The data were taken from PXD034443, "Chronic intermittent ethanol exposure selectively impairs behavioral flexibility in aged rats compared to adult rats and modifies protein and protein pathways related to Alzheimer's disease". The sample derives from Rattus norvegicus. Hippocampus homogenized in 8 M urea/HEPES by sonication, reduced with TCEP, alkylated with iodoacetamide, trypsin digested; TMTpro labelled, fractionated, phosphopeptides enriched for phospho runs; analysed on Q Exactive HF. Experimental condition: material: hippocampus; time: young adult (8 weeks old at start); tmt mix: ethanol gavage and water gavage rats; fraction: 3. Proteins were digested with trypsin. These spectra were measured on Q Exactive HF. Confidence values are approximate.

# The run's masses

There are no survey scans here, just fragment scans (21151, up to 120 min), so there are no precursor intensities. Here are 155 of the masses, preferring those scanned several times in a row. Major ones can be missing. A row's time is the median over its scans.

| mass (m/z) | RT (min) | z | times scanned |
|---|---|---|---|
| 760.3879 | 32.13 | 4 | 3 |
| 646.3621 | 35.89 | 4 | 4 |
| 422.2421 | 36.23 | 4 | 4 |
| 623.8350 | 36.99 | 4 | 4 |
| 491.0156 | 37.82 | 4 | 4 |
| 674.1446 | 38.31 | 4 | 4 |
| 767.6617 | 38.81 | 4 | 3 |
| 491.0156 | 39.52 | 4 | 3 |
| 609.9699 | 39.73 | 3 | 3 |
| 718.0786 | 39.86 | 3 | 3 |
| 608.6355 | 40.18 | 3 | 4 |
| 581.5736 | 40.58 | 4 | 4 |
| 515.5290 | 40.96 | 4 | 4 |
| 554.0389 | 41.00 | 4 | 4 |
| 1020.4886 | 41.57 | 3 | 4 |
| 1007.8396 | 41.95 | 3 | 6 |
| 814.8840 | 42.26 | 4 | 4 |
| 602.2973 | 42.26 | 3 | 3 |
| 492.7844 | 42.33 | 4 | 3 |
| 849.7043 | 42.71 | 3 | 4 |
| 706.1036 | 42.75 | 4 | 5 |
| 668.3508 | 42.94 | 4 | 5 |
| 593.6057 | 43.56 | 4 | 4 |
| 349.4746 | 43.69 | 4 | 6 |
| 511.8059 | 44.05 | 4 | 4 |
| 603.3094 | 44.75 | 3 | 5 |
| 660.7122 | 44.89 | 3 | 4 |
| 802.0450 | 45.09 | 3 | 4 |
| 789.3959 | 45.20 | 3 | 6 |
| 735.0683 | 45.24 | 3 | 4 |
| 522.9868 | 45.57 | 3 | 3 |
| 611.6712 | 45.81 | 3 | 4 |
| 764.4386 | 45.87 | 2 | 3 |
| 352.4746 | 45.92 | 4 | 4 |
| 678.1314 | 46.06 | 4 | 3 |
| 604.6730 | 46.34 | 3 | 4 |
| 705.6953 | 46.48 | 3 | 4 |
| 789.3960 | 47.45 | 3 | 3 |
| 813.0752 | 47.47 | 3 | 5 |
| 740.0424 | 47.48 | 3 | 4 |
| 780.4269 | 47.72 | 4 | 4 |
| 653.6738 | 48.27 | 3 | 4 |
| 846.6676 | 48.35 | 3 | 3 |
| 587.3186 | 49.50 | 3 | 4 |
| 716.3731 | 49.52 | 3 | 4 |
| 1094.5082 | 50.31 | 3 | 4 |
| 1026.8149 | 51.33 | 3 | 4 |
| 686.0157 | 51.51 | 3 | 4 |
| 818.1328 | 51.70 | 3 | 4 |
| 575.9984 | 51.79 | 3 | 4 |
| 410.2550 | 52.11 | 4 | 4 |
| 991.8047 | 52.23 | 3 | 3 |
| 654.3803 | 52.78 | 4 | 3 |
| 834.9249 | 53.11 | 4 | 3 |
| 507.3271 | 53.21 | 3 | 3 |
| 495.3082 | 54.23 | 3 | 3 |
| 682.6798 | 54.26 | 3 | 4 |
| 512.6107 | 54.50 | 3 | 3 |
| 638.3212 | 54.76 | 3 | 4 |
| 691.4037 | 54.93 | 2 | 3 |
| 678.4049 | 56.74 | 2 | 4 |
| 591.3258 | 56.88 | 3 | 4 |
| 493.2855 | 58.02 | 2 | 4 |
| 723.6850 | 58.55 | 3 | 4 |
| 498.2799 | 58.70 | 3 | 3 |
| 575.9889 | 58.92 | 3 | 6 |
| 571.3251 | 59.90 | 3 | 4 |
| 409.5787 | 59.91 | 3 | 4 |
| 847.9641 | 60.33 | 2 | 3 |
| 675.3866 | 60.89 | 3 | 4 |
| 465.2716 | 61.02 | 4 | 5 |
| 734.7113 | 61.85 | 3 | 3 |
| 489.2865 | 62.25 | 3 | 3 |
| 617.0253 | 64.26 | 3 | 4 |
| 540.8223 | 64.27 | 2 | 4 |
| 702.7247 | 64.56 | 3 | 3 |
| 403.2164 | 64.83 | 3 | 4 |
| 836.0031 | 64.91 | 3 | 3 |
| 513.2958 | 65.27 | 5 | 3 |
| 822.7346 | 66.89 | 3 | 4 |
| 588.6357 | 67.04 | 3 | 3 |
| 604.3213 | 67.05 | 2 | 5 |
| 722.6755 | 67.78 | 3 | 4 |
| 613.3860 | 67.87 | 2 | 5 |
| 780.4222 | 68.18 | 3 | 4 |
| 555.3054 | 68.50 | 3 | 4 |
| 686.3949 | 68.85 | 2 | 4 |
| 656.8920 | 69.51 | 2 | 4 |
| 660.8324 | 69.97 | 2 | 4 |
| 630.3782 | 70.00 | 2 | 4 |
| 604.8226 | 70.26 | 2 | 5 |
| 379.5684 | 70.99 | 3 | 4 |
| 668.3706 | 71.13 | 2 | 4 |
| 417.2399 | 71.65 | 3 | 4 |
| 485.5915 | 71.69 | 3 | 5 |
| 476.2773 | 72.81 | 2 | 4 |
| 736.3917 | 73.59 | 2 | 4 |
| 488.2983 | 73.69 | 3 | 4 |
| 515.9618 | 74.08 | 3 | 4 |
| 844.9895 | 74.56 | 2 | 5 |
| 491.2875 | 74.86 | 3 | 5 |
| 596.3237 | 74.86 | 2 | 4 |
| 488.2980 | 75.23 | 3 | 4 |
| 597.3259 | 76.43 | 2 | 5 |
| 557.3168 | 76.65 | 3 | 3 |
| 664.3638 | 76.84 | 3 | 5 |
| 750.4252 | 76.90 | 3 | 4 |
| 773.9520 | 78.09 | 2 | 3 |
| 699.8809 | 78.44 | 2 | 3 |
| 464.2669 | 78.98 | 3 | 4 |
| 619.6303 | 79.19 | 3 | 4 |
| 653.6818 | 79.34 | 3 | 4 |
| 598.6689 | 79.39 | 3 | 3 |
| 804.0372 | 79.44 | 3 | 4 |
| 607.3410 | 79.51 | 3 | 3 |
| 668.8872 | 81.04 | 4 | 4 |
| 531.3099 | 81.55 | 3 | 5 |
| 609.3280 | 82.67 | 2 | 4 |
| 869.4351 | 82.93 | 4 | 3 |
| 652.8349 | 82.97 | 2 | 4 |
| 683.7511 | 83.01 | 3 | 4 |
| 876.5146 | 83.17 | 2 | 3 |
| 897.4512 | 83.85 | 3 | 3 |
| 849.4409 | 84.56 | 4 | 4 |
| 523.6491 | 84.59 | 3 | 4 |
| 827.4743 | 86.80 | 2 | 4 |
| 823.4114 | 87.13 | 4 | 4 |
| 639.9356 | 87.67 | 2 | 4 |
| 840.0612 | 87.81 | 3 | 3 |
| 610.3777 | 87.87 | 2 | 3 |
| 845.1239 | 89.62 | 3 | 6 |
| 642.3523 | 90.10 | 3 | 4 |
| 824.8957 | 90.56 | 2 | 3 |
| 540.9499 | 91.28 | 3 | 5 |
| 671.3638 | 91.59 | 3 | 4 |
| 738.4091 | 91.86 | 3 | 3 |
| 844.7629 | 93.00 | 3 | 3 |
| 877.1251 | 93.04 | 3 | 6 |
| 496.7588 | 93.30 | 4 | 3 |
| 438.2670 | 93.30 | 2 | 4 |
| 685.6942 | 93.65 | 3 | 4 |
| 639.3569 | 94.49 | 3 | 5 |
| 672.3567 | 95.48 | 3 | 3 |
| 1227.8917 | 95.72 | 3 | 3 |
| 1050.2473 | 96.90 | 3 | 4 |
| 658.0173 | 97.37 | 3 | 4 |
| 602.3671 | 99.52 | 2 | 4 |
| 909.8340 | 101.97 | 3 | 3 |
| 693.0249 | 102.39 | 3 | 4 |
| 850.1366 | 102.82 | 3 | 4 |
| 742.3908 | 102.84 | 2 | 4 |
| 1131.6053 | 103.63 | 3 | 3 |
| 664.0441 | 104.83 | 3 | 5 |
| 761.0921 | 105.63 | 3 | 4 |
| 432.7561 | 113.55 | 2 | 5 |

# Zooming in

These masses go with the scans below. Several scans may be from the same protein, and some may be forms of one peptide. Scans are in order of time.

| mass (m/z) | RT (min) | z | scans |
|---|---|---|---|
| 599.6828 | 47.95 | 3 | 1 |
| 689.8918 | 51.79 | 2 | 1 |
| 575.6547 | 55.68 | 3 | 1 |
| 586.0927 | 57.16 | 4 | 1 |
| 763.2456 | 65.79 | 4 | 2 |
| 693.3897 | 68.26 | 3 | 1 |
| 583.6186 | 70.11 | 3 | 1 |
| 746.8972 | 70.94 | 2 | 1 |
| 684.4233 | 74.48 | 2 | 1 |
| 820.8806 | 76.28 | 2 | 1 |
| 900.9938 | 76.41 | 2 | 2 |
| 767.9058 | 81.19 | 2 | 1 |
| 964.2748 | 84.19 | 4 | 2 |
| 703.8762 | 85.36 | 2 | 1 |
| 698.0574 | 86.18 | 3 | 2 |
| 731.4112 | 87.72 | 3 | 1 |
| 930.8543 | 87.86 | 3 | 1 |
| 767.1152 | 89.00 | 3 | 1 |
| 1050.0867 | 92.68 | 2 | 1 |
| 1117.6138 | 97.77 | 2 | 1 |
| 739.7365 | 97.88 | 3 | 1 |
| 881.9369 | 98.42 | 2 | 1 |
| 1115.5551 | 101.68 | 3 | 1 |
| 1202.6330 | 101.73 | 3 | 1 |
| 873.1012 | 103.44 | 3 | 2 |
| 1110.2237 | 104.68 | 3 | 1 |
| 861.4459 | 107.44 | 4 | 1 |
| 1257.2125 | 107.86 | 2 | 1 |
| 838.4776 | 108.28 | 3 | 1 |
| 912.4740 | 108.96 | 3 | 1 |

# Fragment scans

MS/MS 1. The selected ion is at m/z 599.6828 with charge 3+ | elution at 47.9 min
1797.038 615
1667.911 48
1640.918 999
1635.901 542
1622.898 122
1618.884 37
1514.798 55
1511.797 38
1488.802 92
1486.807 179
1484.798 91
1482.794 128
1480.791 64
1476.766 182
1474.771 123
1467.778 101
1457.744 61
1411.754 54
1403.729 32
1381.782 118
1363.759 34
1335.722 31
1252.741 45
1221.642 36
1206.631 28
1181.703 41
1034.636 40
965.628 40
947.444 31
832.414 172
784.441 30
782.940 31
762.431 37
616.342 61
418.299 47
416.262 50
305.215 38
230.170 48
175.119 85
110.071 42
Hits:
#1 [TMTpro]-LK[TMTpro]DSEAELQR (99%)
Protein: Septin-7 (Septin7, Q9WVC0)
Ion assignments: 175.119: y1 +R | 416.262: y3 +LQ | 616.342: y5 +AE | 832.414: y7 +SE | 947.444: y8 +D | 418.299: b1 +[TMTpro]-L | 965.628: b3 +K[TMTpro]D | 1181.703: b5 +SE | 1252.741: b6 +A | 1381.782: b7 +E | 1797.038: p | 305.215: cleaved tag

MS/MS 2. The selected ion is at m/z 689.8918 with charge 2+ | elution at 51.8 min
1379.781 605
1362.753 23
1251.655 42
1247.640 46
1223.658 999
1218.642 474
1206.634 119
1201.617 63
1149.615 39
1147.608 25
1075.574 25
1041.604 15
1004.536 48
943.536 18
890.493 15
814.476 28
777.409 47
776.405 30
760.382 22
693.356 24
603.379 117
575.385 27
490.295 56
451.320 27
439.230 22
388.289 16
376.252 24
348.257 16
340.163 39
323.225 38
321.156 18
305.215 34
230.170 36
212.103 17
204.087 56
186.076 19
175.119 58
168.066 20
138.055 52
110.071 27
Hits:
#1 [TMTpro]-ANLPNQVYR (80%)
#2 another sequence or form (20%)
Protein: Septin-7 (Septin7, Q9WVC0), if the peptide is right
Ion assignments: 175.119: y1 +R | 776.405: y6 | 376.252: b1 +[TMTpro]-A | 490.295: b2 +N | 603.379: b3 +L | 814.476: b5 +PN | 1041.604: b7 +QV | 321.156: y2-NH3 | 348.257: a1 | 575.385: a3 | 305.215: cleaved tag

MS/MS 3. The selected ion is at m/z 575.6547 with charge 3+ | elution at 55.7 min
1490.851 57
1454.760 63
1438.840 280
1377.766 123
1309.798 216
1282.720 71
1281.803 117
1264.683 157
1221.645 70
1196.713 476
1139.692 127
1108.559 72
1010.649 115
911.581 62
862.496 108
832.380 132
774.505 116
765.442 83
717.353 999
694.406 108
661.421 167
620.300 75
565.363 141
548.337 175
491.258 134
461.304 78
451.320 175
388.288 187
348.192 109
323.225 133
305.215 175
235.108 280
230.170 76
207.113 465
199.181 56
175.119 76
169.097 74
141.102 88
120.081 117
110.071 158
Hits:
#1 SFLLK[TMTpro]DPETSQR (99%)
Protein: Serine hydroxymethyltransferase (Shmt2, A6HQW0)
Ion assignments: 175.119: y1 +R | 491.258: y4 +TSQ | 620.300: y5 +E | 717.353: y6 +P | 832.380: y7 +D | 1264.683: y8 +K[TMTpro] | 1377.766: y9 +L | 1490.851: y10 +L | 235.108: b2 +SF | 348.192: b3 +L | 207.113: a2 | 548.337: int K[TMTpro]D | 661.421: int LK[TMTpro]D | 774.505: int LLK[TMTpro]D | 120.081: imm. F | 305.215: cleaved tag

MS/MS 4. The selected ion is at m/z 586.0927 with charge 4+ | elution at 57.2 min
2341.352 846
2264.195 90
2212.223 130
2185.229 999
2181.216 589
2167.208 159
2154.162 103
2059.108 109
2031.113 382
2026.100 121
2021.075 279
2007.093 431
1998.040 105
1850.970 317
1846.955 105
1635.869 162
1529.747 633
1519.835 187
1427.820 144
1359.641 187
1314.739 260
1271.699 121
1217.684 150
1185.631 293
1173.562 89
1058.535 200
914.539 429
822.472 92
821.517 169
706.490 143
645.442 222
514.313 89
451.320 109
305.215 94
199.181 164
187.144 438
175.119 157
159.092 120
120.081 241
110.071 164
Hits:
#1 [TMTpro]-ALRPGDLPPSPDDVK[TMTpro]R (90%)
Protein: Tripartite motif-containing protein 3 (Trim3, O70277)
Ion assignments: 175.119: y1 +R | 706.490: y3 +VK[TMTpro] | 821.517: y4 +D | 1217.684: y8 | 1314.739: y9 +P | 1427.820: y10 +L | 645.442: b3 +[TMTpro]-ALR | 914.539: b6 +PGD | 514.313: b7^2 +L | 1635.869: b13 | 2341.352: p | 305.215: cleaved tag

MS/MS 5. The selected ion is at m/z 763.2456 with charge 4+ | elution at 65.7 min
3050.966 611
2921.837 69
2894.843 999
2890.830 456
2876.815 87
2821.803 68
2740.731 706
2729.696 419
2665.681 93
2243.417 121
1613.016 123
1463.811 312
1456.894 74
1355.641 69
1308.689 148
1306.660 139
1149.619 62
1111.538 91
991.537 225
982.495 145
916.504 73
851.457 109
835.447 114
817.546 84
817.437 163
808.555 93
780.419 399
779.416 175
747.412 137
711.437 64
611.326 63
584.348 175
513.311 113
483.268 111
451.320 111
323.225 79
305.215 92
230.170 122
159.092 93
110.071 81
Hits:
#1 [TMTpro]-AK[TMTpro]PTK[TMTpro]PVTEVLRPVVAK[TMTpro] (60%)
#2 another sequence or form (40%)
Protein: Regulator of G-protein signaling 12 (Rgs12, O08774), if the peptide is right
Ion assignments: 451.320: y1 +K[TMTpro] | 817.546: y5 | 808.555: b2 +[TMTpro]-AK[TMTpro] | 305.215: cleaved tag
Probably co-isolated: [TMTpro]-HAAYSVGWEMAPAGAPGPGR (3+, m/z 762.72): 483.268: y5 | 513.311: b2 | 584.348: b3 | 611.326: y7 | 747.412: b4 | 779.416: y9

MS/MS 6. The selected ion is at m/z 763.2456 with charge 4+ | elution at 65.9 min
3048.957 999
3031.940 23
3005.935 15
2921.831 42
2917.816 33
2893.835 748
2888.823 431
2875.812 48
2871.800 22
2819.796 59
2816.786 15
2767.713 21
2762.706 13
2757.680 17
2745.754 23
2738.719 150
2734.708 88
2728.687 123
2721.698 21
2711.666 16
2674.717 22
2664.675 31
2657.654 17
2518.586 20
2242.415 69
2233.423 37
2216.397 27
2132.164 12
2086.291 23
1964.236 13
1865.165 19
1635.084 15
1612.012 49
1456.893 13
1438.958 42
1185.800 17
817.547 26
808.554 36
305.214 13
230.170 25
Hits:
#1 [TMTpro]-AK[TMTpro]PTK[TMTpro]PVTEVLRPVVAK[TMTpro] (90%)
Protein: Regulator of G-protein signaling 12 (Rgs12, O08774)
Ion assignments: 817.547: y5 | 1185.800: y8 +VLR | 1612.012: y12 | 2242.415: y15 +PTK[TMTpro] | 2674.717: y16 +K[TMTpro] | 808.554: b2 +[TMTpro]-AK[TMTpro] | 1438.958: b5 +PTK[TMTpro] | 1635.084: b7 +PV | 1865.165: b9 +TE | 1964.236: b10 +V | 2233.423: b12 +LR | 2216.397: b12-NH3 | 305.214: cleaved tag

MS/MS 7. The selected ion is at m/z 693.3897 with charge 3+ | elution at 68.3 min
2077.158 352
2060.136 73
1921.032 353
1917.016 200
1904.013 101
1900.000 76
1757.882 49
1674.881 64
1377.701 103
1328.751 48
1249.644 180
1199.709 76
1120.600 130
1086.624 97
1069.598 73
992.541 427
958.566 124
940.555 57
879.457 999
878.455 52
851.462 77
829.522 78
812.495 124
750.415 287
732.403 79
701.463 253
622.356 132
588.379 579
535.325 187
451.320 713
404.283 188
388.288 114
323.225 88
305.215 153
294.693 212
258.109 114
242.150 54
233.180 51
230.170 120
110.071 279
Hits:
#1 [TMTpro]-VMSQEIQEQLHK[TMTpro] (99%)
Protein: Cytoplasmic dynein 1 heavy chain 1 (Dync1h1, P38650)
Ion assignments: 451.320: y1 +K[TMTpro] | 588.379: y2 +H | 294.693: y2^2 | 701.463: y3 +L | 829.522: y4 +Q | 958.566: y5 +E | 1086.624: y6 +Q | 1199.709: y7 +I | 1328.751: y8 +E | 1674.881: y11 +MSQ | 404.283: b1 +[TMTpro]-V | 535.325: b2 +M | 622.356: b3 +S | 750.415: b4 +Q | 879.457: b5 +E | 992.541: b6 +I | 1120.600: b7 +Q | 1249.644: b8 +E | 1377.701: b9 +Q | 812.495: y4-NH3 | 940.555: y5-H2O | 1069.598: y6-NH3 | 732.403: b4-H2O | 851.462: a5 | 242.150: int IQ | 258.109: int QE | 110.071: imm. H | 305.215: cleaved tag

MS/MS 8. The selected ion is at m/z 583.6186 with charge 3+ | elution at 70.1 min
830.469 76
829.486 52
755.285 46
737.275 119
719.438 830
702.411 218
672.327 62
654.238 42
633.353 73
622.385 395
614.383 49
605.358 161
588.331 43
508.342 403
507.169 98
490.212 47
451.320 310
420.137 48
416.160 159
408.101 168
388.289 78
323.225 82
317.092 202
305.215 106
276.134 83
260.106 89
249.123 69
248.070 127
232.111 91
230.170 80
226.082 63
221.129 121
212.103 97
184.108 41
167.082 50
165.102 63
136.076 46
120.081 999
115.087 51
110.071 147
Hits:
#1 SC[Carbamidomethyl]C[Carbamidomethyl]VFTFQPNGK[TMTpro] (99%)
Protein: Tripartite motif-containing protein 3 (Trim3, O70277)
Ion assignments: 451.320: y1 +K[TMTpro] | 508.342: y2 +G | 622.385: y3 +N | 719.438: y4 +P | 248.070: b2 +SC[Carbamidomethyl] | 408.101: b3 +C[Carbamidomethyl] | 507.169: b4 +V | 654.238: b5 +F | 755.285: b6 +T | 605.358: y3-NH3 | 702.411: y4-NH3 | 830.469: y5-NH3 | 737.275: b6-H2O | 184.108: int PN-CO | 212.103: int PN | 221.129: int FT-CO | 232.111: int C[Carbamidomethyl]V-CO | 249.123: int FT | 260.106: int C[Carbamidomethyl]V | 276.134: int FQ | 420.137: int C[Carbamidomethyl]C[Carbamidomethyl]V | 120.081: imm. F | 305.215: cleaved tag

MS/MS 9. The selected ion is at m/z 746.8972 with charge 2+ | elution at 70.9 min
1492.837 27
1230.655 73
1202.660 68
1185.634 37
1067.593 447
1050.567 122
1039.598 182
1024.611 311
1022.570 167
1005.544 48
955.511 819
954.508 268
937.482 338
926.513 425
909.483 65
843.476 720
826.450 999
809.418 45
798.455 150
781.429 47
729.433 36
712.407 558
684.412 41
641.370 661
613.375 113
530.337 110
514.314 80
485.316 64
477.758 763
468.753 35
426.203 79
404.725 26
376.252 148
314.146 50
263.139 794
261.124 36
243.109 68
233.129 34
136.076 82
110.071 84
Hits:
#1 [TMTpro]-AHQANQLYPF (99%)
Protein: Cytoplasmic dynein 1 heavy chain 1 (Dync1h1, P38650)
Ion assignments: 263.139: y2 +PF | 426.203: y3 +Y | 376.252: b1 +[TMTpro]-A | 641.370: b3 +HQ | 712.407: b4 +A | 826.450: b5 +N | 954.508: b6 +Q | 477.758: b6^2 | 1067.593: b7 +L | 1230.655: b8 +Y | 809.418: b5-NH3 | 404.725: b5-H2O^2 | 937.482: b6-NH3 | 468.753: b6-H2O^2 | 1050.567: b7-NH3 | 485.316: a2 | 613.375: a3 | 684.412: a4 | 798.455: a5 | 926.513: a6 | 1039.598: a7 | 1202.660: a8 | 233.129: int YP-CO | 243.109: int NQ | 261.124: int YP | 314.146: int QAN | 110.071: imm. H | 136.076: imm. Y

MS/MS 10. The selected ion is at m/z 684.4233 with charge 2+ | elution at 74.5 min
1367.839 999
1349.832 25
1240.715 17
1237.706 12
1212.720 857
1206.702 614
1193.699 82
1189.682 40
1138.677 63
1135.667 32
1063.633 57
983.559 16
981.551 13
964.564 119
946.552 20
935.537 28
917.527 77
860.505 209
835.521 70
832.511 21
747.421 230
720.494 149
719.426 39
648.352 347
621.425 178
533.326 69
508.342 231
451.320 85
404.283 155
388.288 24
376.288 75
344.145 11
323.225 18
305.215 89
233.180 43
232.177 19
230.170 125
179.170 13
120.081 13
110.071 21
Hits:
#1 [TMTpro]-VEDVLGK[TMTpro] (99%)
Protein: Cytoplasmic dynein 1 heavy chain 1 (Dync1h1, P38650)
Ion assignments: 451.320: y1 +K[TMTpro] | 508.342: y2 +G | 621.425: y3 +L | 720.494: y4 +V | 835.521: y5 +D | 964.564: y6 +E | 404.283: b1 +[TMTpro]-V | 533.326: b2 +E | 648.352: b3 +D | 747.421: b4 +V | 860.505: b5 +L | 917.527: b6 +G | 946.552: y6-H2O | 376.288: a1 | 719.426: a4 | 832.511: a5 | 1367.839: p | 344.145: int EDV | 305.215: cleaved tag

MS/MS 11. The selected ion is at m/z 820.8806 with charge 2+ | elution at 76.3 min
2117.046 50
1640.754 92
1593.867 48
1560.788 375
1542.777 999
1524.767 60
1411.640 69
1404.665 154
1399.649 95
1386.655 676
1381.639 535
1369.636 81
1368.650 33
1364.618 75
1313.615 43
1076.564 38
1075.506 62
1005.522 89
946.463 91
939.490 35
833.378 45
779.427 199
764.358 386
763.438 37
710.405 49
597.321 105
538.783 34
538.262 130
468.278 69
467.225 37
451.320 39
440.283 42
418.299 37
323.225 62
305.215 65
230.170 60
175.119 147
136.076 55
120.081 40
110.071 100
Hits: unknown

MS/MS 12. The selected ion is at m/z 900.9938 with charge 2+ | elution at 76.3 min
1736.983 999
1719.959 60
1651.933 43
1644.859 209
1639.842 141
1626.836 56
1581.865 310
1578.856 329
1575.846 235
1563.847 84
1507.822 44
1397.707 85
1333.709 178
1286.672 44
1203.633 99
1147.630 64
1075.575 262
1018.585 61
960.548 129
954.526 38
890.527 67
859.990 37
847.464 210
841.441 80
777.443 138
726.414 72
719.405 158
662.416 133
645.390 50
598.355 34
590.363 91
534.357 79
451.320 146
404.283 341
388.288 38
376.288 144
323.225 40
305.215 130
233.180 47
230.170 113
Hits:
#1 [TMTpro]-VWEQIDQM[Oxidation]K[TMTpro] (99%)
Protein: Cytoplasmic dynein 1 heavy chain 1 (Dync1h1, P38650)
Ion assignments: 451.320: y1 +K[TMTpro] | 598.355: y2 +M[Oxidation] | 726.414: y3 +Q | 841.441: y4 +D | 954.526: y5 +I | 1397.707: y8 +WEQ | 404.283: b1 +[TMTpro]-V | 590.363: b2 +W | 719.405: b3 +E | 847.464: b4 +Q | 960.548: b5 +I | 1075.575: b6 +D | 1203.633: b7 +Q | 534.357: y2-CH4SO | 662.416: y3-CH4SO | 777.443: y4-CH4SO | 890.527: y5-CH4SO | 1018.585: y6-CH4SO | 1147.630: y7-CH4SO | 1333.709: y8-CH4SO | 1286.672: b8-CH4SO | 376.288: a1 | 305.215: cleaved tag

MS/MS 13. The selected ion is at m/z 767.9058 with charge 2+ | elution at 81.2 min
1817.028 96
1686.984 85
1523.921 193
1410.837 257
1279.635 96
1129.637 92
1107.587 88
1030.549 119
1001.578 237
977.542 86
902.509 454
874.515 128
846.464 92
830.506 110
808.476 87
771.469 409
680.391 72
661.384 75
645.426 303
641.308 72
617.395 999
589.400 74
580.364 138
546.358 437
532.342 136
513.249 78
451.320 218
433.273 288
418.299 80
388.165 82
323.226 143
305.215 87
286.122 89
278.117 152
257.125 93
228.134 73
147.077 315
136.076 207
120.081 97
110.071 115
Hits:
#1 [TMTpro]-QLAPGMVQQMQ (99%)
Protein: DnaJ homolog subfamily A member 2 (Dnaja2, O35824)
Ion assignments: 147.077: y1 +Q | 278.117: y2 +M | 433.273: b1 +[TMTpro]-Q | 546.358: b2 +L | 617.395: b3 +A | 771.469: b5 +PG | 902.509: b6 +M | 1001.578: b7 +V | 1129.637: b8 +Q | 388.165: y3-H2O | 589.400: a3 | 874.515: a6 | 228.134: int VQ | 257.125: int QQ | 286.122: int PGM | 513.249: int PGMVQ | 641.308: int PGMVQQ | 305.215: cleaved tag

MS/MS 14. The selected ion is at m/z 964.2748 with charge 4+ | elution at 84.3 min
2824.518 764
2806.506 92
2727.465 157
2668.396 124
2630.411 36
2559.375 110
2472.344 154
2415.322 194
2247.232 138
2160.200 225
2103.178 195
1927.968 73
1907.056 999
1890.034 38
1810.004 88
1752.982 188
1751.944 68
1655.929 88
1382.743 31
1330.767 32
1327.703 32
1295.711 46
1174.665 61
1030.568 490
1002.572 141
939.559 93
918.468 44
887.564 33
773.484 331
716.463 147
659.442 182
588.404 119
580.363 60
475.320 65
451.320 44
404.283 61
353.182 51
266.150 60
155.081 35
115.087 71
Hits:
#1 [TMTpro]-VALAGGPC[Carbamidomethyl]PPASGPASGPVPGPPVERPPLATDEK[TMTpro] (99%)
Protein: F-box/LRR-repeat protein 16 (Fbxl16, Q5MJ12)
Ion assignments: 451.320: y1 +K[TMTpro] | 580.363: y2 +E | 1174.665: y8 | 1330.767: y9 +R | 1655.929: y12 +PVE | 1752.982: y13 +P | 1810.004: y14 +G | 1907.056: y15 +P | 2103.178: y17 +PV | 2160.200: y18 +G | 2247.232: y19 +S | 2415.322: y21 +PA | 2472.344: y22 +G | 2559.375: y23 +S | 2630.411: y24 +A | 2727.465: y25 +P | 2824.518: y26 +P | 404.283: b1 +[TMTpro]-V | 475.320: b2 +A | 588.404: b3 +L | 659.442: b4 +A | 716.463: b5 +G | 773.484: b6 +G | 1030.568: b8 +PC[Carbamidomethyl] | 1295.711: b11 +PPA | 1382.743: b12 +S | 1890.034: y15-NH3 | 2806.506: y26-H2O | 1002.572: a8 | 155.081: int GP | 266.150: int PPA | 353.182: int PPAS

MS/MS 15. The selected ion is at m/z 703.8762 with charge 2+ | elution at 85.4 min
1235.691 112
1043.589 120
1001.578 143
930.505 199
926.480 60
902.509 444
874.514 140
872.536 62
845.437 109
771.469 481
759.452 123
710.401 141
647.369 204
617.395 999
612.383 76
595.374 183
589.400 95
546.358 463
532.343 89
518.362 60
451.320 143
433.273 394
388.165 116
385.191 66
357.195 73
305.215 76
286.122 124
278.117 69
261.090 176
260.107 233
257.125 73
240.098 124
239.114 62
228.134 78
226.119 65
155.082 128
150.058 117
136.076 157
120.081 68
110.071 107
Against scan 13, this peptide measures about 128.06 Da lighter. Recurring here: that scan's b1, b2, b3, b5, b6 and b7. Shifted by that mass: that scan's y2 to 150.058 (y1 here).
Hits:
#1 [TMTpro]-QLAPGMVQQM (99%)
Protein: DnaJ homolog subfamily A member 2 (Dnaja2, O35824)
Ion assignments: 150.058: y1 +M | 278.117: y2 +Q | 433.273: b1 +[TMTpro]-Q | 546.358: b2 +L | 617.395: b3 +A | 771.469: b5 +PG | 902.509: b6 +M | 1001.578: b7 +V | 260.107: y2-H2O | 261.090: y2-NH3 | 388.165: y3-H2O | 518.362: a2 | 589.400: a3 | 874.514: a6 | 155.082: int PG | 226.119: int APG | 228.134: int VQ | 257.125: int QQ | 286.122: int PGM | 385.191: int PGMV | 305.215: cleaved tag

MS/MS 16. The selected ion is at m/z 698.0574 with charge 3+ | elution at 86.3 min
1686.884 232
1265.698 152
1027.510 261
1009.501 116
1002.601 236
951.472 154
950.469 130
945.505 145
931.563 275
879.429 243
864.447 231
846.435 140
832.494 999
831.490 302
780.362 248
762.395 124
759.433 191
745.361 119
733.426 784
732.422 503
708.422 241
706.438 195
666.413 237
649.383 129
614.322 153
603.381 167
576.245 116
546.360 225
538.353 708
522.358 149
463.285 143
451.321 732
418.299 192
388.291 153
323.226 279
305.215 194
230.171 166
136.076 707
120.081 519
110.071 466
Hits:
#1 [TMTpro]-LQGEVVAFDYQSK[TMTpro] (99%)
Protein: Protein LSM12 homolog (Lsm12, A6HJG9)
Ion assignments: 451.321: y1 +K[TMTpro] | 538.353: y2 +S | 666.413: y3 +Q | 418.299: b1 +[TMTpro]-L | 546.360: b2 +Q | 603.381: b3 +G | 732.422: b4 +E | 831.490: b5 +V | 649.383: y3-NH3 | 120.081: imm. F | 136.076: imm. Y | 305.215: cleaved tag

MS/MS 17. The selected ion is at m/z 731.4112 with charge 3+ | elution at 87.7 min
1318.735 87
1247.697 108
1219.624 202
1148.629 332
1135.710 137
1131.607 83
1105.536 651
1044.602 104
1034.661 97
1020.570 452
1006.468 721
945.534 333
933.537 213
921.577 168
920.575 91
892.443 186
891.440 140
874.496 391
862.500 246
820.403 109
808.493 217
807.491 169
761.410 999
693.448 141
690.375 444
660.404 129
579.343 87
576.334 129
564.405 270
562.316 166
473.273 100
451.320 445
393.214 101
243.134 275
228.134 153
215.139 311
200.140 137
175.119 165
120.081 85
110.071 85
Hits:
#1 [TMTpro]-EQQALAVQSATTTLSALR (99%)
Protein: E3 ubiquitin-protein ligase HERC2 (Herc2, A0A0G2JUC9)
Ion assignments: 175.119: y1 +R | 660.404: y6 | 862.500: y8 +TT | 933.537: y9 +A | 1020.570: y10 +S | 1148.629: y11 +Q | 1247.697: y12 +V | 1318.735: y13 +A | 562.316: b2 +[TMTpro]-EQ | 690.375: b3 +Q | 761.410: b4 +A | 874.496: b5 +L | 945.534: b6 +A | 1044.602: b7 +V | 1131.607: y11-NH3 | 200.140: int VQ-CO | 215.139: int TL | 228.134: int VQ

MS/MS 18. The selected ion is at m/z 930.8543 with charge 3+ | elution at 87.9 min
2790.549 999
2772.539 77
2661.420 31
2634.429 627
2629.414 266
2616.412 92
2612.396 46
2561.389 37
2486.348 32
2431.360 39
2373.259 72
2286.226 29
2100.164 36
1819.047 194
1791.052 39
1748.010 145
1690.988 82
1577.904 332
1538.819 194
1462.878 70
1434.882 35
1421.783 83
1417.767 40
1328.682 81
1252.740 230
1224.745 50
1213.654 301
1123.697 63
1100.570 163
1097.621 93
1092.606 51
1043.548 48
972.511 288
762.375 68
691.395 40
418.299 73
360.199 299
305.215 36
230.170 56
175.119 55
Hits:
#1 [TMTpro]-LSGEK[TMTpro]EPLDLGAPISSLDGQR (99%)
Protein: Regulator of G-protein signaling 12 (Rgs12, O08774)
Ion assignments: 175.119: y1 +R | 360.199: y3 +GQ | 762.375: y7 | 972.511: y9 +PI | 1043.548: y10 +A | 1100.570: y11 +G | 1213.654: y12 +L | 1328.682: y13 +D | 1538.819: y15 +PL | 2100.164: y17 +K[TMTpro]E | 2286.226: y19 +GE | 2373.259: y20 +S | 418.299: b1 +[TMTpro]-L | 691.395: b4 +SGE | 1123.697: b5 +K[TMTpro] | 1252.740: b6 +E | 1462.878: b8 +PL | 1577.904: b9 +D | 1690.988: b10 +L | 1748.010: b11 +G | 1819.047: b12 +A | 2431.360: b18 | 1224.745: a6 | 1434.882: a8 | 1791.052: a12 | 2790.549: p | 305.215: cleaved tag

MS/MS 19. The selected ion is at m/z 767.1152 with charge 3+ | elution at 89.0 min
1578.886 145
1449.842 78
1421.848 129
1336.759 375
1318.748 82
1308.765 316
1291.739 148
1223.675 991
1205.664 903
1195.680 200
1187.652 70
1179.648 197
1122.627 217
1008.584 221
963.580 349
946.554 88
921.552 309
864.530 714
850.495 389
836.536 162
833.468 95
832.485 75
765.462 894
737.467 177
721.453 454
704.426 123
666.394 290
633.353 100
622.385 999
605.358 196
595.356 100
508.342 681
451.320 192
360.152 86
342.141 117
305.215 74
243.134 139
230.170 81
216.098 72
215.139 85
Hits:
#1 DRLPLAVVGSNTIIEVNGK[TMTpro] (99%)
Protein: Septin-7 (Septin7, Q9WVC0)
Ion assignments: 451.320: y1 +K[TMTpro] | 508.342: y2 +G | 622.385: y3 +N | 721.453: y4 +V | 850.495: y5 +E | 963.580: y6 +I | 595.356: b5 | 666.394: b6 +A | 765.462: b7 +V | 864.530: b8 +V | 921.552: b9 +G | 1008.584: b10 +S | 1122.627: b11 +N | 1223.675: b12 +T | 1336.759: b13 +I | 1449.842: b14 +I | 1578.886: b15 +E | 605.358: y3-NH3 | 704.426: y4-NH3 | 832.485: y5-H2O | 833.468: y5-NH3 | 946.554: y6-NH3 | 1205.664: b12-H2O | 1318.748: b13-H2O | 737.467: a7 | 836.536: a8 | 1195.680: a12 | 1308.765: a13 | 1421.848: a14 | 215.139: int TI | 216.098: int NT | 243.134: int IE | 360.152: int GSNT | 305.215: cleaved tag

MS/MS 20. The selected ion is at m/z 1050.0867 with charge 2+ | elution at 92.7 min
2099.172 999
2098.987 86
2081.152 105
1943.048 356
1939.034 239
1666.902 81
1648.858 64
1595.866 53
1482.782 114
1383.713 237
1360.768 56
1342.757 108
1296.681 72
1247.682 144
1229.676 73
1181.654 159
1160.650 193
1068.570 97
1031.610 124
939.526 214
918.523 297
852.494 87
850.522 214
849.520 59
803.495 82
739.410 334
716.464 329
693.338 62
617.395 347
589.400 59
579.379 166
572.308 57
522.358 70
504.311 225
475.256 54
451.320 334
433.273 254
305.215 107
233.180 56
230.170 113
Hits:
#1 [TMTpro]-QALVSDLESIC[Carbamidomethyl]GAK[TMTpro] (99%)
Protein: Tripartite motif-containing protein 3 (Trim3, O70277)
Ion assignments: 451.320: y1 +K[TMTpro] | 522.358: y2 +A | 579.379: y3 +G | 739.410: y4 +C[Carbamidomethyl] | 852.494: y5 +I | 939.526: y6 +S | 1068.570: y7 +E | 1181.654: y8 +L | 1296.681: y9 +D | 1383.713: y10 +S | 1482.782: y11 +V | 1595.866: y12 +L | 1666.902: y13 +A | 433.273: b1 +[TMTpro]-Q | 504.311: b2 +A | 617.395: b3 +L | 716.464: b4 +V | 803.495: b5 +S | 918.523: b6 +D | 1031.610: b7 +L | 1160.650: b8 +E | 1247.682: b9 +S | 1360.768: b10 +I | 1648.858: b13 +C[Carbamidomethyl]GA | 1229.676: b9-H2O | 1342.757: b10-H2O | 589.400: a3 | 2099.172: p | 305.215: cleaved tag

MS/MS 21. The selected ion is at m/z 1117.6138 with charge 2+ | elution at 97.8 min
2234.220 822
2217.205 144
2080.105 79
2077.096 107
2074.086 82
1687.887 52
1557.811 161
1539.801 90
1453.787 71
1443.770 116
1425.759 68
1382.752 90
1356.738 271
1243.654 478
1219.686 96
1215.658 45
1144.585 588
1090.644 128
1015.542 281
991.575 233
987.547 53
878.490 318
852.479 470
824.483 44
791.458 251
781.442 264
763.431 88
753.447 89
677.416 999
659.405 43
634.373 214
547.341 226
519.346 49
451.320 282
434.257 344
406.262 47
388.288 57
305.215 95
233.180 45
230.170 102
Hits:
#1 [TMTpro]-EISFAYEVLSNPEK[TMTpro] (99%)
Protein: DnaJ homolog subfamily A member 2 (Dnaja2, O35824)
Ion assignments: 451.320: y1 +K[TMTpro] | 677.416: y3 +PE | 791.458: y4 +N | 878.490: y5 +S | 991.575: y6 +L | 1090.644: y7 +V | 1219.686: y8 +E | 1382.752: y9 +Y | 1453.787: y10 +A | 1687.887: y12 +SF | 434.257: b1 +[TMTpro]-E | 547.341: b2 +I | 634.373: b3 +S | 781.442: b4 +F | 852.479: b5 +A | 1015.542: b6 +Y | 1144.585: b7 +E | 1243.654: b8 +V | 1356.738: b9 +L | 1443.770: b10 +S | 1557.811: b11 +N | 659.405: y3-H2O | 763.431: b4-H2O | 1425.759: b10-H2O | 1539.801: b11-H2O | 406.262: a1 | 519.346: a2 | 753.447: a4 | 824.483: a5 | 987.547: a6 | 1215.658: a8 | 2234.220: p | 305.215: cleaved tag

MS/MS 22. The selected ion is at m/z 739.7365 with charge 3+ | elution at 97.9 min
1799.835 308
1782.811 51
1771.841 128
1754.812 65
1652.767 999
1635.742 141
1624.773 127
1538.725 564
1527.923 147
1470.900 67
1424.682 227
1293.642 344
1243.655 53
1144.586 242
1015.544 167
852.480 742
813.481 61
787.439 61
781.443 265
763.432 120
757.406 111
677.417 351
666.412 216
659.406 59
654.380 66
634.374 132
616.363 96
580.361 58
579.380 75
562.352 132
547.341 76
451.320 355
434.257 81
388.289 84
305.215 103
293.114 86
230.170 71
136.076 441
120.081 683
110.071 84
Relative to scan 21, the neutral mass is about 17.03 Da lighter. Recurring here: that scan's b3, b4, b5, b6, b7, b8, y1 and y3.
Hits:
#1 [TMTpro]-EISFAYEVLSN[Ammonia-loss]PEK[TMTpro] (75%)
#2 another sequence or form (25%)
Protein: DnaJ homolog subfamily A member 2 (Dnaja2, O35824), if the peptide is right
Ion assignments: 451.320: y1 +K[TMTpro] | 580.361: y2 +E | 677.417: y3 +P | 434.257: b1 +[TMTpro]-E | 547.341: b2 +I | 634.374: b3 +S | 781.443: b4 +F | 852.480: b5 +A | 1015.544: b6 +Y | 1144.586: b7 +E | 1243.655: b8 +V | 562.352: y2-H2O | 659.406: y3-H2O | 757.406: y4-NH3 | 616.363: b3-H2O | 763.432: b4-H2O | 293.114: int YE | 120.081: imm. F | 136.076: imm. Y | 305.215: cleaved tag

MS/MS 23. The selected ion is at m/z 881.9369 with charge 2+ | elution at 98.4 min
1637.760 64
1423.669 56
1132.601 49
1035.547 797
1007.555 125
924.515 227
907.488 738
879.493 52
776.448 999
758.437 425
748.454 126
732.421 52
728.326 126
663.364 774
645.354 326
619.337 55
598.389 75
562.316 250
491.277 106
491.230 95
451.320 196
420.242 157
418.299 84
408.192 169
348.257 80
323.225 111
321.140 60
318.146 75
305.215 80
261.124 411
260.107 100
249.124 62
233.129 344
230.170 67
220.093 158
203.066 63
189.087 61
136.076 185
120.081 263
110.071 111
Hits:
#1 [TMTpro]-DAATIMQPYFTSN (99%)
Protein: Cytoplasmic dynein 1 heavy chain 1 (Dync1h1, P38650)
Ion assignments: 220.093: y2 +SN | 321.140: y3 +T | 728.326: y6 +PYF | 420.242: b1 +[TMTpro]-D | 491.277: b2 +A | 562.316: b3 +A | 663.364: b4 +T | 776.448: b5 +I | 907.488: b6 +M | 1035.547: b7 +Q | 1132.601: b8 +P | 203.066: y2-NH3 | 645.354: b4-H2O | 758.437: b5-H2O | 748.454: a5 | 879.493: a6 | 1007.555: a7 | 189.087: int TS | 233.129: int PY-CO | 249.124: int FT | 260.107: int MQ | 261.124: int PY | 408.192: int PYF | 120.081: imm. F | 136.076: imm. Y | 305.215: cleaved tag

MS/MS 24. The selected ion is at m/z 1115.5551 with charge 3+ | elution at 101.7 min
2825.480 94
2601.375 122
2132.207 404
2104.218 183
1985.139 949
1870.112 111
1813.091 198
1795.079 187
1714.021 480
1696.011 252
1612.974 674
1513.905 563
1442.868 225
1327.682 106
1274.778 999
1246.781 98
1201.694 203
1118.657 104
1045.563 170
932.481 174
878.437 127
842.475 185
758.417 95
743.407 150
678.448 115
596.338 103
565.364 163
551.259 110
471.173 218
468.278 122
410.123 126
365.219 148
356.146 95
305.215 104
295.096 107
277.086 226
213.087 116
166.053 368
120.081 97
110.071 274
Hits:
#1 [TMTpro]-YGAFVK[TMTpro]PAAVTVGDFPEEDYGLDEM[Oxidation] (99%)
Protein: Tubulin-folding cofactor B (Tbcb, Q1RP74)
Ion assignments: 166.053: y1 +M[Oxidation] | 295.096: y2 +E | 410.123: y3 +D | 468.278: b1 +[TMTpro]-Y | 596.338: b3 +GA | 743.407: b4 +F | 842.475: b5 +V | 1274.778: b6 +K[TMTpro] | 1442.868: b8 +PA | 1513.905: b9 +A | 1612.974: b10 +V | 1714.021: b11 +T | 1813.091: b12 +V | 1870.112: b13 +G | 1985.139: b14 +D | 2132.207: b15 +F | 277.086: y2-H2O | 1696.011: b11-H2O | 1795.079: b12-H2O | 1246.781: a6 | 2104.218: a15 | 356.146: int PEE | 471.173: int PEED | 120.081: imm. F | 305.215: cleaved tag

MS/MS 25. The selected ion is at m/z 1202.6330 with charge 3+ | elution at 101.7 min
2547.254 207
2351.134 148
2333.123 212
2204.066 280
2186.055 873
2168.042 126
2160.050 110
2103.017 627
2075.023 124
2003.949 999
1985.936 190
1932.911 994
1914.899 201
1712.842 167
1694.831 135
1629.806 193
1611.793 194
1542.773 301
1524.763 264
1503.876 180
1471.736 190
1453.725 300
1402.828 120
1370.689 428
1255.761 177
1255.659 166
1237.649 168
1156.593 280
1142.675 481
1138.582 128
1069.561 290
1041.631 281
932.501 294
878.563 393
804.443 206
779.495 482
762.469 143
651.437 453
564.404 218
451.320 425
Hits:
#1 [TMTpro]-QELEQHSVDTASTSDAVTFITYVQSLK[TMTpro] (99%)
Protein: Cytoplasmic dynein 1 heavy chain 1 (Dync1h1, P38650)
Ion assignments: 451.320: y1 +K[TMTpro] | 564.404: y2 +L | 651.437: y3 +S | 779.495: y4 +Q | 878.563: y5 +V | 1041.631: y6 +Y | 1142.675: y7 +T | 1255.761: y8 +I | 1402.828: y9 +F | 1503.876: y10 +T | 804.443: b4 | 932.501: b5 +Q | 1069.561: b6 +H | 1156.593: b7 +S | 1255.659: b8 +V | 1370.689: b9 +D | 1471.736: b10 +T | 1542.773: b11 +A | 1629.806: b12 +S | 1932.911: b15 +TSD | 2003.949: b16 +A | 2103.017: b17 +V | 2204.066: b18 +T | 2351.134: b19 +F | 762.469: y4-NH3 | 1138.582: b7-H2O | 1237.649: b8-H2O | 1453.725: b10-H2O | 1524.763: b11-H2O | 1611.793: b12-H2O | 1712.842: b13-H2O | 1914.899: b15-H2O | 1985.936: b16-H2O | 2186.055: b18-H2O | 2333.123: b19-H2O | 2547.254: b21-H2O | 2075.023: a17

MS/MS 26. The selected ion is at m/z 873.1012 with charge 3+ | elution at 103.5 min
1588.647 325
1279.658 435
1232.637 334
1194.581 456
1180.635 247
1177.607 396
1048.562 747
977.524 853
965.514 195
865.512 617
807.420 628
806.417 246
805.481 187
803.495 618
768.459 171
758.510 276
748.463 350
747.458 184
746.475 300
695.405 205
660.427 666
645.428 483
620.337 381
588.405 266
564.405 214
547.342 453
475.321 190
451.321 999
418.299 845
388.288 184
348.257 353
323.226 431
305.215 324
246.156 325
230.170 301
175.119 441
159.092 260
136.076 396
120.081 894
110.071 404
Hits:
#1 [TMTpro]-LELSGC[Carbamidomethyl]NDFTEAGLWSSLSAR (90%)
Protein: F-box/LRR-repeat protein 16 (Fbxl16, Q5MJ12)
Ion assignments: 175.119: y1 +R | 246.156: y2 +A | 620.337: y6 | 806.417: y7 +W | 418.299: b1 +[TMTpro]-L | 547.342: b2 +E | 660.427: b3 +L | 747.458: b4 +S | 120.081: imm. F | 159.092: imm. W | 305.215: cleaved tag

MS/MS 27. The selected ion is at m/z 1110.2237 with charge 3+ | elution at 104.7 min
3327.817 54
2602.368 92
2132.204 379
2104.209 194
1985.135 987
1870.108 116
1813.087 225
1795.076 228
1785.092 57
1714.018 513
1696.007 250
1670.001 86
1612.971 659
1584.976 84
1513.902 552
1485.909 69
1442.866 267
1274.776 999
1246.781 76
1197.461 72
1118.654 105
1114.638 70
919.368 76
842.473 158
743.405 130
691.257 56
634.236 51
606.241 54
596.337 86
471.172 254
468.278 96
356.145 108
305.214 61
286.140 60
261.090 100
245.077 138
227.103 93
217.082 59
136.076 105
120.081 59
Against scan 24, the neutral mass is about 15.99 Da lighter. Shared peaks include scan 24's b8, b9, b10, b11, b12, b13, b14 and b15.
Hits:
#1 [TMTpro]-YGAFVK[TMTpro]PAAVTVGDFPEEDYGLDEM (99%)
Protein: Tubulin-folding cofactor B (Tbcb, Q1RP74)
Ion assignments: 1197.461: y10 | 468.278: b1 +[TMTpro]-Y | 596.337: b3 +GA | 743.405: b4 +F | 842.473: b5 +V | 1274.776: b6 +K[TMTpro] | 1442.866: b8 +PA | 1513.902: b9 +A | 1612.971: b10 +V | 1714.018: b11 +T | 1813.087: b12 +V | 1870.108: b13 +G | 1985.135: b14 +D | 2132.204: b15 +F | 2602.368: b19 | 261.090: y2-H2O | 1696.007: b11-H2O | 1795.076: b12-H2O | 1246.781: a6 | 1485.909: a9 | 1584.976: a10 | 1785.092: a12 | 2104.209: a15 | 217.082: int ED-CO | 227.103: int PE | 245.077: int ED | 286.140: int GLD | 356.145: int PEE | 471.172: int PEED | 634.236: int PEEDY | 691.257: int PEEDYG | 120.081: imm. F | 136.076: imm. Y | 305.214: cleaved tag

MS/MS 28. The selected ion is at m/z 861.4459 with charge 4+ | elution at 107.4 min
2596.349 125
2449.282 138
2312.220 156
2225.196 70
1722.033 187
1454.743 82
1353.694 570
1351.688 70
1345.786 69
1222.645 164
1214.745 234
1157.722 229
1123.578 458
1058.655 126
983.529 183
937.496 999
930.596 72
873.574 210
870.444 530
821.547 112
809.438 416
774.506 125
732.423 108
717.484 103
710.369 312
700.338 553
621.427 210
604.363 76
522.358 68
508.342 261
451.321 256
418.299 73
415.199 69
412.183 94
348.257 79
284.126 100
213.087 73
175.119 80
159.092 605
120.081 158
Hits:
#1 [TMTpro]-EEFVQWVELLPDAQTPSWLGLPNNAER (90%)
Protein: Cytoplasmic dynein 1 heavy chain 1 (Dync1h1, P38650)
Ion assignments: 175.119: y1 +R | 700.338: y6 | 870.444: y8 +GL | 983.529: y9 +L | 1353.694: y12 +PSW | 1454.743: y13 +T | 710.369: b3 +[TMTpro]-EEF | 809.438: b4 +V | 937.496: b5 +Q | 1123.578: b6 +W | 1222.645: b7 +V | 1351.688: b8 +E | 213.087: int PD | 284.126: int PDA | 412.183: int PDAQ | 415.199: int WVE | 120.081: imm. F | 159.092: imm. W

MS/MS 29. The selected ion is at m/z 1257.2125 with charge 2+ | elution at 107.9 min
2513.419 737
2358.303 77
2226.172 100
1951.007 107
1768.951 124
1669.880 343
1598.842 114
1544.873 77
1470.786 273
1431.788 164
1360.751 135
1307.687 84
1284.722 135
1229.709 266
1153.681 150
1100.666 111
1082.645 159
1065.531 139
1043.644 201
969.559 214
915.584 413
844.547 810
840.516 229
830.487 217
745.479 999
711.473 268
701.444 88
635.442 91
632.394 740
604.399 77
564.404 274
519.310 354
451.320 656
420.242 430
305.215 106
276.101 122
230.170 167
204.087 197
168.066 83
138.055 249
Hits:
#1 [TMTpro]-DVLLVAQGEMALEEFLK[TMTpro] (99%)
Protein: Cytoplasmic dynein 1 heavy chain 1 (Dync1h1, P38650)
Ion assignments: 451.320: y1 +K[TMTpro] | 564.404: y2 +L | 711.473: y3 +F | 840.516: y4 +E | 969.559: y5 +E | 1082.645: y6 +L | 1153.681: y7 +A | 1284.722: y8 +M | 1470.786: y10 +GE | 1598.842: y11 +Q | 1669.880: y12 +A | 1768.951: y13 +V | 420.242: b1 +[TMTpro]-D | 519.310: b2 +V | 632.394: b3 +L | 745.479: b4 +L | 844.547: b5 +V | 915.584: b6 +A | 1043.644: b7 +Q | 1100.666: b8 +G | 1229.709: b9 +E | 1360.751: b10 +M | 1431.788: b11 +A | 1544.873: b12 +L | 604.399: a3 | 2513.419: p | 305.215: cleaved tag

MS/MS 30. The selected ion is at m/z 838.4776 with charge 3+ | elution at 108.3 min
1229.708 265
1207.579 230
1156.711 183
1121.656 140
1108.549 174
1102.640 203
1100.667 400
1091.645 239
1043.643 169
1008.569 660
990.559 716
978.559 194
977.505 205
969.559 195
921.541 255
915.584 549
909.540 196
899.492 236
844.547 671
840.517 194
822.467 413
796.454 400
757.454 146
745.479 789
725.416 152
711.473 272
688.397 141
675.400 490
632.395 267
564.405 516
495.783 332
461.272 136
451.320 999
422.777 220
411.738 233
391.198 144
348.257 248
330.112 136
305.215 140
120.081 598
The same neutral mass as scan 29, at another charge and at about the same time. The peaks in common include scan 29's b7, b8, b9, y1, y2, y3, y4 and y5.
Hits:
#1 [TMTpro]-DVLLVAQGEMALEEFLK[TMTpro] (99%)
Protein: Cytoplasmic dynein 1 heavy chain 1 (Dync1h1, P38650)
Ion assignments: 451.320: y1 +K[TMTpro] | 564.405: y2 +L | 711.473: y3 +F | 840.517: y4 +E | 969.559: y5 +E | 632.395: b3 +[TMTpro]-DVL | 745.479: b4 +L | 844.547: b5 +V | 915.584: b6 +A | 1043.643: b7 +Q | 1100.667: b8 +G | 1229.708: b9 +E | 120.081: imm. F | 305.215: cleaved tag

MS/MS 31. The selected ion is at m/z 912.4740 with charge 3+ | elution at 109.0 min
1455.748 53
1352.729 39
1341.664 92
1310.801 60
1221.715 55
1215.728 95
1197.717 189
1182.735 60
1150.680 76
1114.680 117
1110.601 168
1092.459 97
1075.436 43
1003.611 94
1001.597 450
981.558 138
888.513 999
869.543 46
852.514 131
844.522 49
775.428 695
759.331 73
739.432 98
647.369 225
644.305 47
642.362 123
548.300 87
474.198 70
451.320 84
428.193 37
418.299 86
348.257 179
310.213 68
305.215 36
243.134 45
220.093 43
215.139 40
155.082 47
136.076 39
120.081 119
Hits:
#1 [TMTpro]-EGGVQLLLTIVDTPGFGDAVDNSN (90%)
Protein: Septin-7 (Septin7, Q9WVC0)
Ion assignments: 220.093: y2 +SN | 1092.459: y11 | 548.300: b3 +[TMTpro]-EGG | 647.369: b4 +V | 775.428: b5 +Q | 888.513: b6 +L | 1001.597: b7 +L | 1114.680: b8 +L | 1215.728: b9 +T | 1075.436: y11-NH3 | 1197.717: b9-H2O | 1310.801: b10-H2O | 155.082: int PG | 215.139: int LT | 474.198: int PGFGD | 120.081: imm. F | 305.215: cleaved tag

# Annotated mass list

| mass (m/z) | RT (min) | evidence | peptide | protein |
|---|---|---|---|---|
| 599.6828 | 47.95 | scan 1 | [TMTpro]-LK[TMTpro]DSEAELQR | Septin7 |
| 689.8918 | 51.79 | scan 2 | [TMTpro]-ANLPNQVYR (uncertain) | Septin7, if the peptide is right |
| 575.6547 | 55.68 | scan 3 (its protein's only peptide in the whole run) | SFLLK[TMTpro]DPETSQR | Shmt2 (rests on one peptide) |
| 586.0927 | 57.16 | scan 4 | [TMTpro]-ALRPGDLPPSPDDVK[TMTpro]R | Trim3 |
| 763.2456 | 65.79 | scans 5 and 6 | [TMTpro]-AK[TMTpro]PTK[TMTpro]PVTEVLRPVVAK[TMTpro] | Rgs12 |
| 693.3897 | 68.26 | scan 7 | [TMTpro]-VMSQEIQEQLHK[TMTpro] | Dync1h1 |
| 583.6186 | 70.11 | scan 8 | SC[Carbamidomethyl]C[Carbamidomethyl]VFTFQPNGK[TMTpro] | Trim3 |
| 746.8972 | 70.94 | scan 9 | [TMTpro]-AHQANQLYPF | Dync1h1 |
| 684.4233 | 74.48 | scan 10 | [TMTpro]-VEDVLGK[TMTpro] | Dync1h1 |
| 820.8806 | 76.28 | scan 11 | unknown | - |
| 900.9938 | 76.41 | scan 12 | [TMTpro]-VWEQIDQM[Oxidation]K[TMTpro] | Dync1h1 |
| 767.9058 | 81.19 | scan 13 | [TMTpro]-QLAPGMVQQMQ | Dnaja2 |
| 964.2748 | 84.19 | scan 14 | [TMTpro]-VALAGGPC[Carbamidomethyl]PPASGPASGPVPGPPVERPPLATDEK[TMTpro] | Fbxl16 |
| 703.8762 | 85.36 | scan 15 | [TMTpro]-QLAPGMVQQM | Dnaja2 |
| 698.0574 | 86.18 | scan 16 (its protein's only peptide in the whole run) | [TMTpro]-LQGEVVAFDYQSK[TMTpro] | Lsm12 (rests on one peptide) |
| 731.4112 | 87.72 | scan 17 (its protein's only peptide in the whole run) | [TMTpro]-EQQALAVQSATTTLSALR | Herc2 (rests on one peptide) |
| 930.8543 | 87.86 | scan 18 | [TMTpro]-LSGEK[TMTpro]EPLDLGAPISSLDGQR | Rgs12 |
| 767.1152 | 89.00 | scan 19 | DRLPLAVVGSNTIIEVNGK[TMTpro] | Septin7 |
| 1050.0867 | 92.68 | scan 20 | [TMTpro]-QALVSDLESIC[Carbamidomethyl]GAK[TMTpro] | Trim3 |
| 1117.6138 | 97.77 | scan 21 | [TMTpro]-EISFAYEVLSNPEK[TMTpro] | Dnaja2 |
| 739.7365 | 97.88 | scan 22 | [TMTpro]-EISFAYEVLSN[Ammonia-loss]PEK[TMTpro] (uncertain) | Dnaja2, if the peptide is right |
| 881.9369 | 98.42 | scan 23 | [TMTpro]-DAATIMQPYFTSN | Dync1h1 |
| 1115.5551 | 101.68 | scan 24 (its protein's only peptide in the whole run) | [TMTpro]-YGAFVK[TMTpro]PAAVTVGDFPEEDYGLDEM[Oxidation] | Tbcb (rests on one peptide) |
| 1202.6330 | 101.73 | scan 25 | [TMTpro]-QELEQHSVDTASTSDAVTFITYVQSLK[TMTpro] | Dync1h1 |
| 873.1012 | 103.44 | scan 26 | [TMTpro]-LELSGC[Carbamidomethyl]NDFTEAGLWSSLSAR | Fbxl16 |
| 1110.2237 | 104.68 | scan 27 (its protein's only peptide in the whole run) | [TMTpro]-YGAFVK[TMTpro]PAAVTVGDFPEEDYGLDEM | Tbcb (rests on one peptide) |
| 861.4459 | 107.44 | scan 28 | [TMTpro]-EEFVQWVELLPDAQTPSWLGLPNNAER | Dync1h1 |
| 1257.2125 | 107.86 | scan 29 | [TMTpro]-DVLLVAQGEMALEEFLK[TMTpro] | Dync1h1 |
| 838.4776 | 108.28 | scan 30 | [TMTpro]-DVLLVAQGEMALEEFLK[TMTpro] | Dync1h1 |
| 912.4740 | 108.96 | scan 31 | [TMTpro]-EGGVQLLLTIVDTPGFGDAVDNSN | Septin7 |

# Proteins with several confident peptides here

- Scans 1, 19 and 31: 3 peptides of Septin-7 (Septin7, Q9WVC0). These scans cover residues 101-124, 241-259 and 371-380 of its 436 residues. Scan 2 may belong here too.
- Scans 4, 8 and 20: 3 peptides of Tripartite motif-containing protein 3 (Trim3, O70277). These scans cover residues 217-230, 418-433 and 596-607 of its 744 residues.
- Scans 6 and 18: 2 peptides of Regulator of G-protein signaling 12 (Rgs12, O08774). These scans cover residues 1050-1066 and 1078-1098 of its 1387 residues. Scan 5 may belong here too.
- Scans 7, 9, 10, 12, 23, 25, 28, 29 and 30: 8 peptides of Cytoplasmic dynein 1 heavy chain 1 (Dync1h1, P38650). These scans cover residues 663-669, 766-775, 1149-1175, 1337-1345, 1446-1462, 2416-2428, 3253-3264 and 4301-4327 of its 4644 residues.
- Scans 13, 15 and 21: 3 peptides of DnaJ homolog subfamily A member 2 (Dnaja2, O35824). These scans cover residues 49-62 and 173-183 of its 412 residues. Scan 22 may belong here too.
- Scans 14 and 26: 2 peptides of F-box/LRR-repeat protein 16 (Fbxl16, Q5MJ12). These scans cover residues 67-100 and 223-243 of its 479 residues.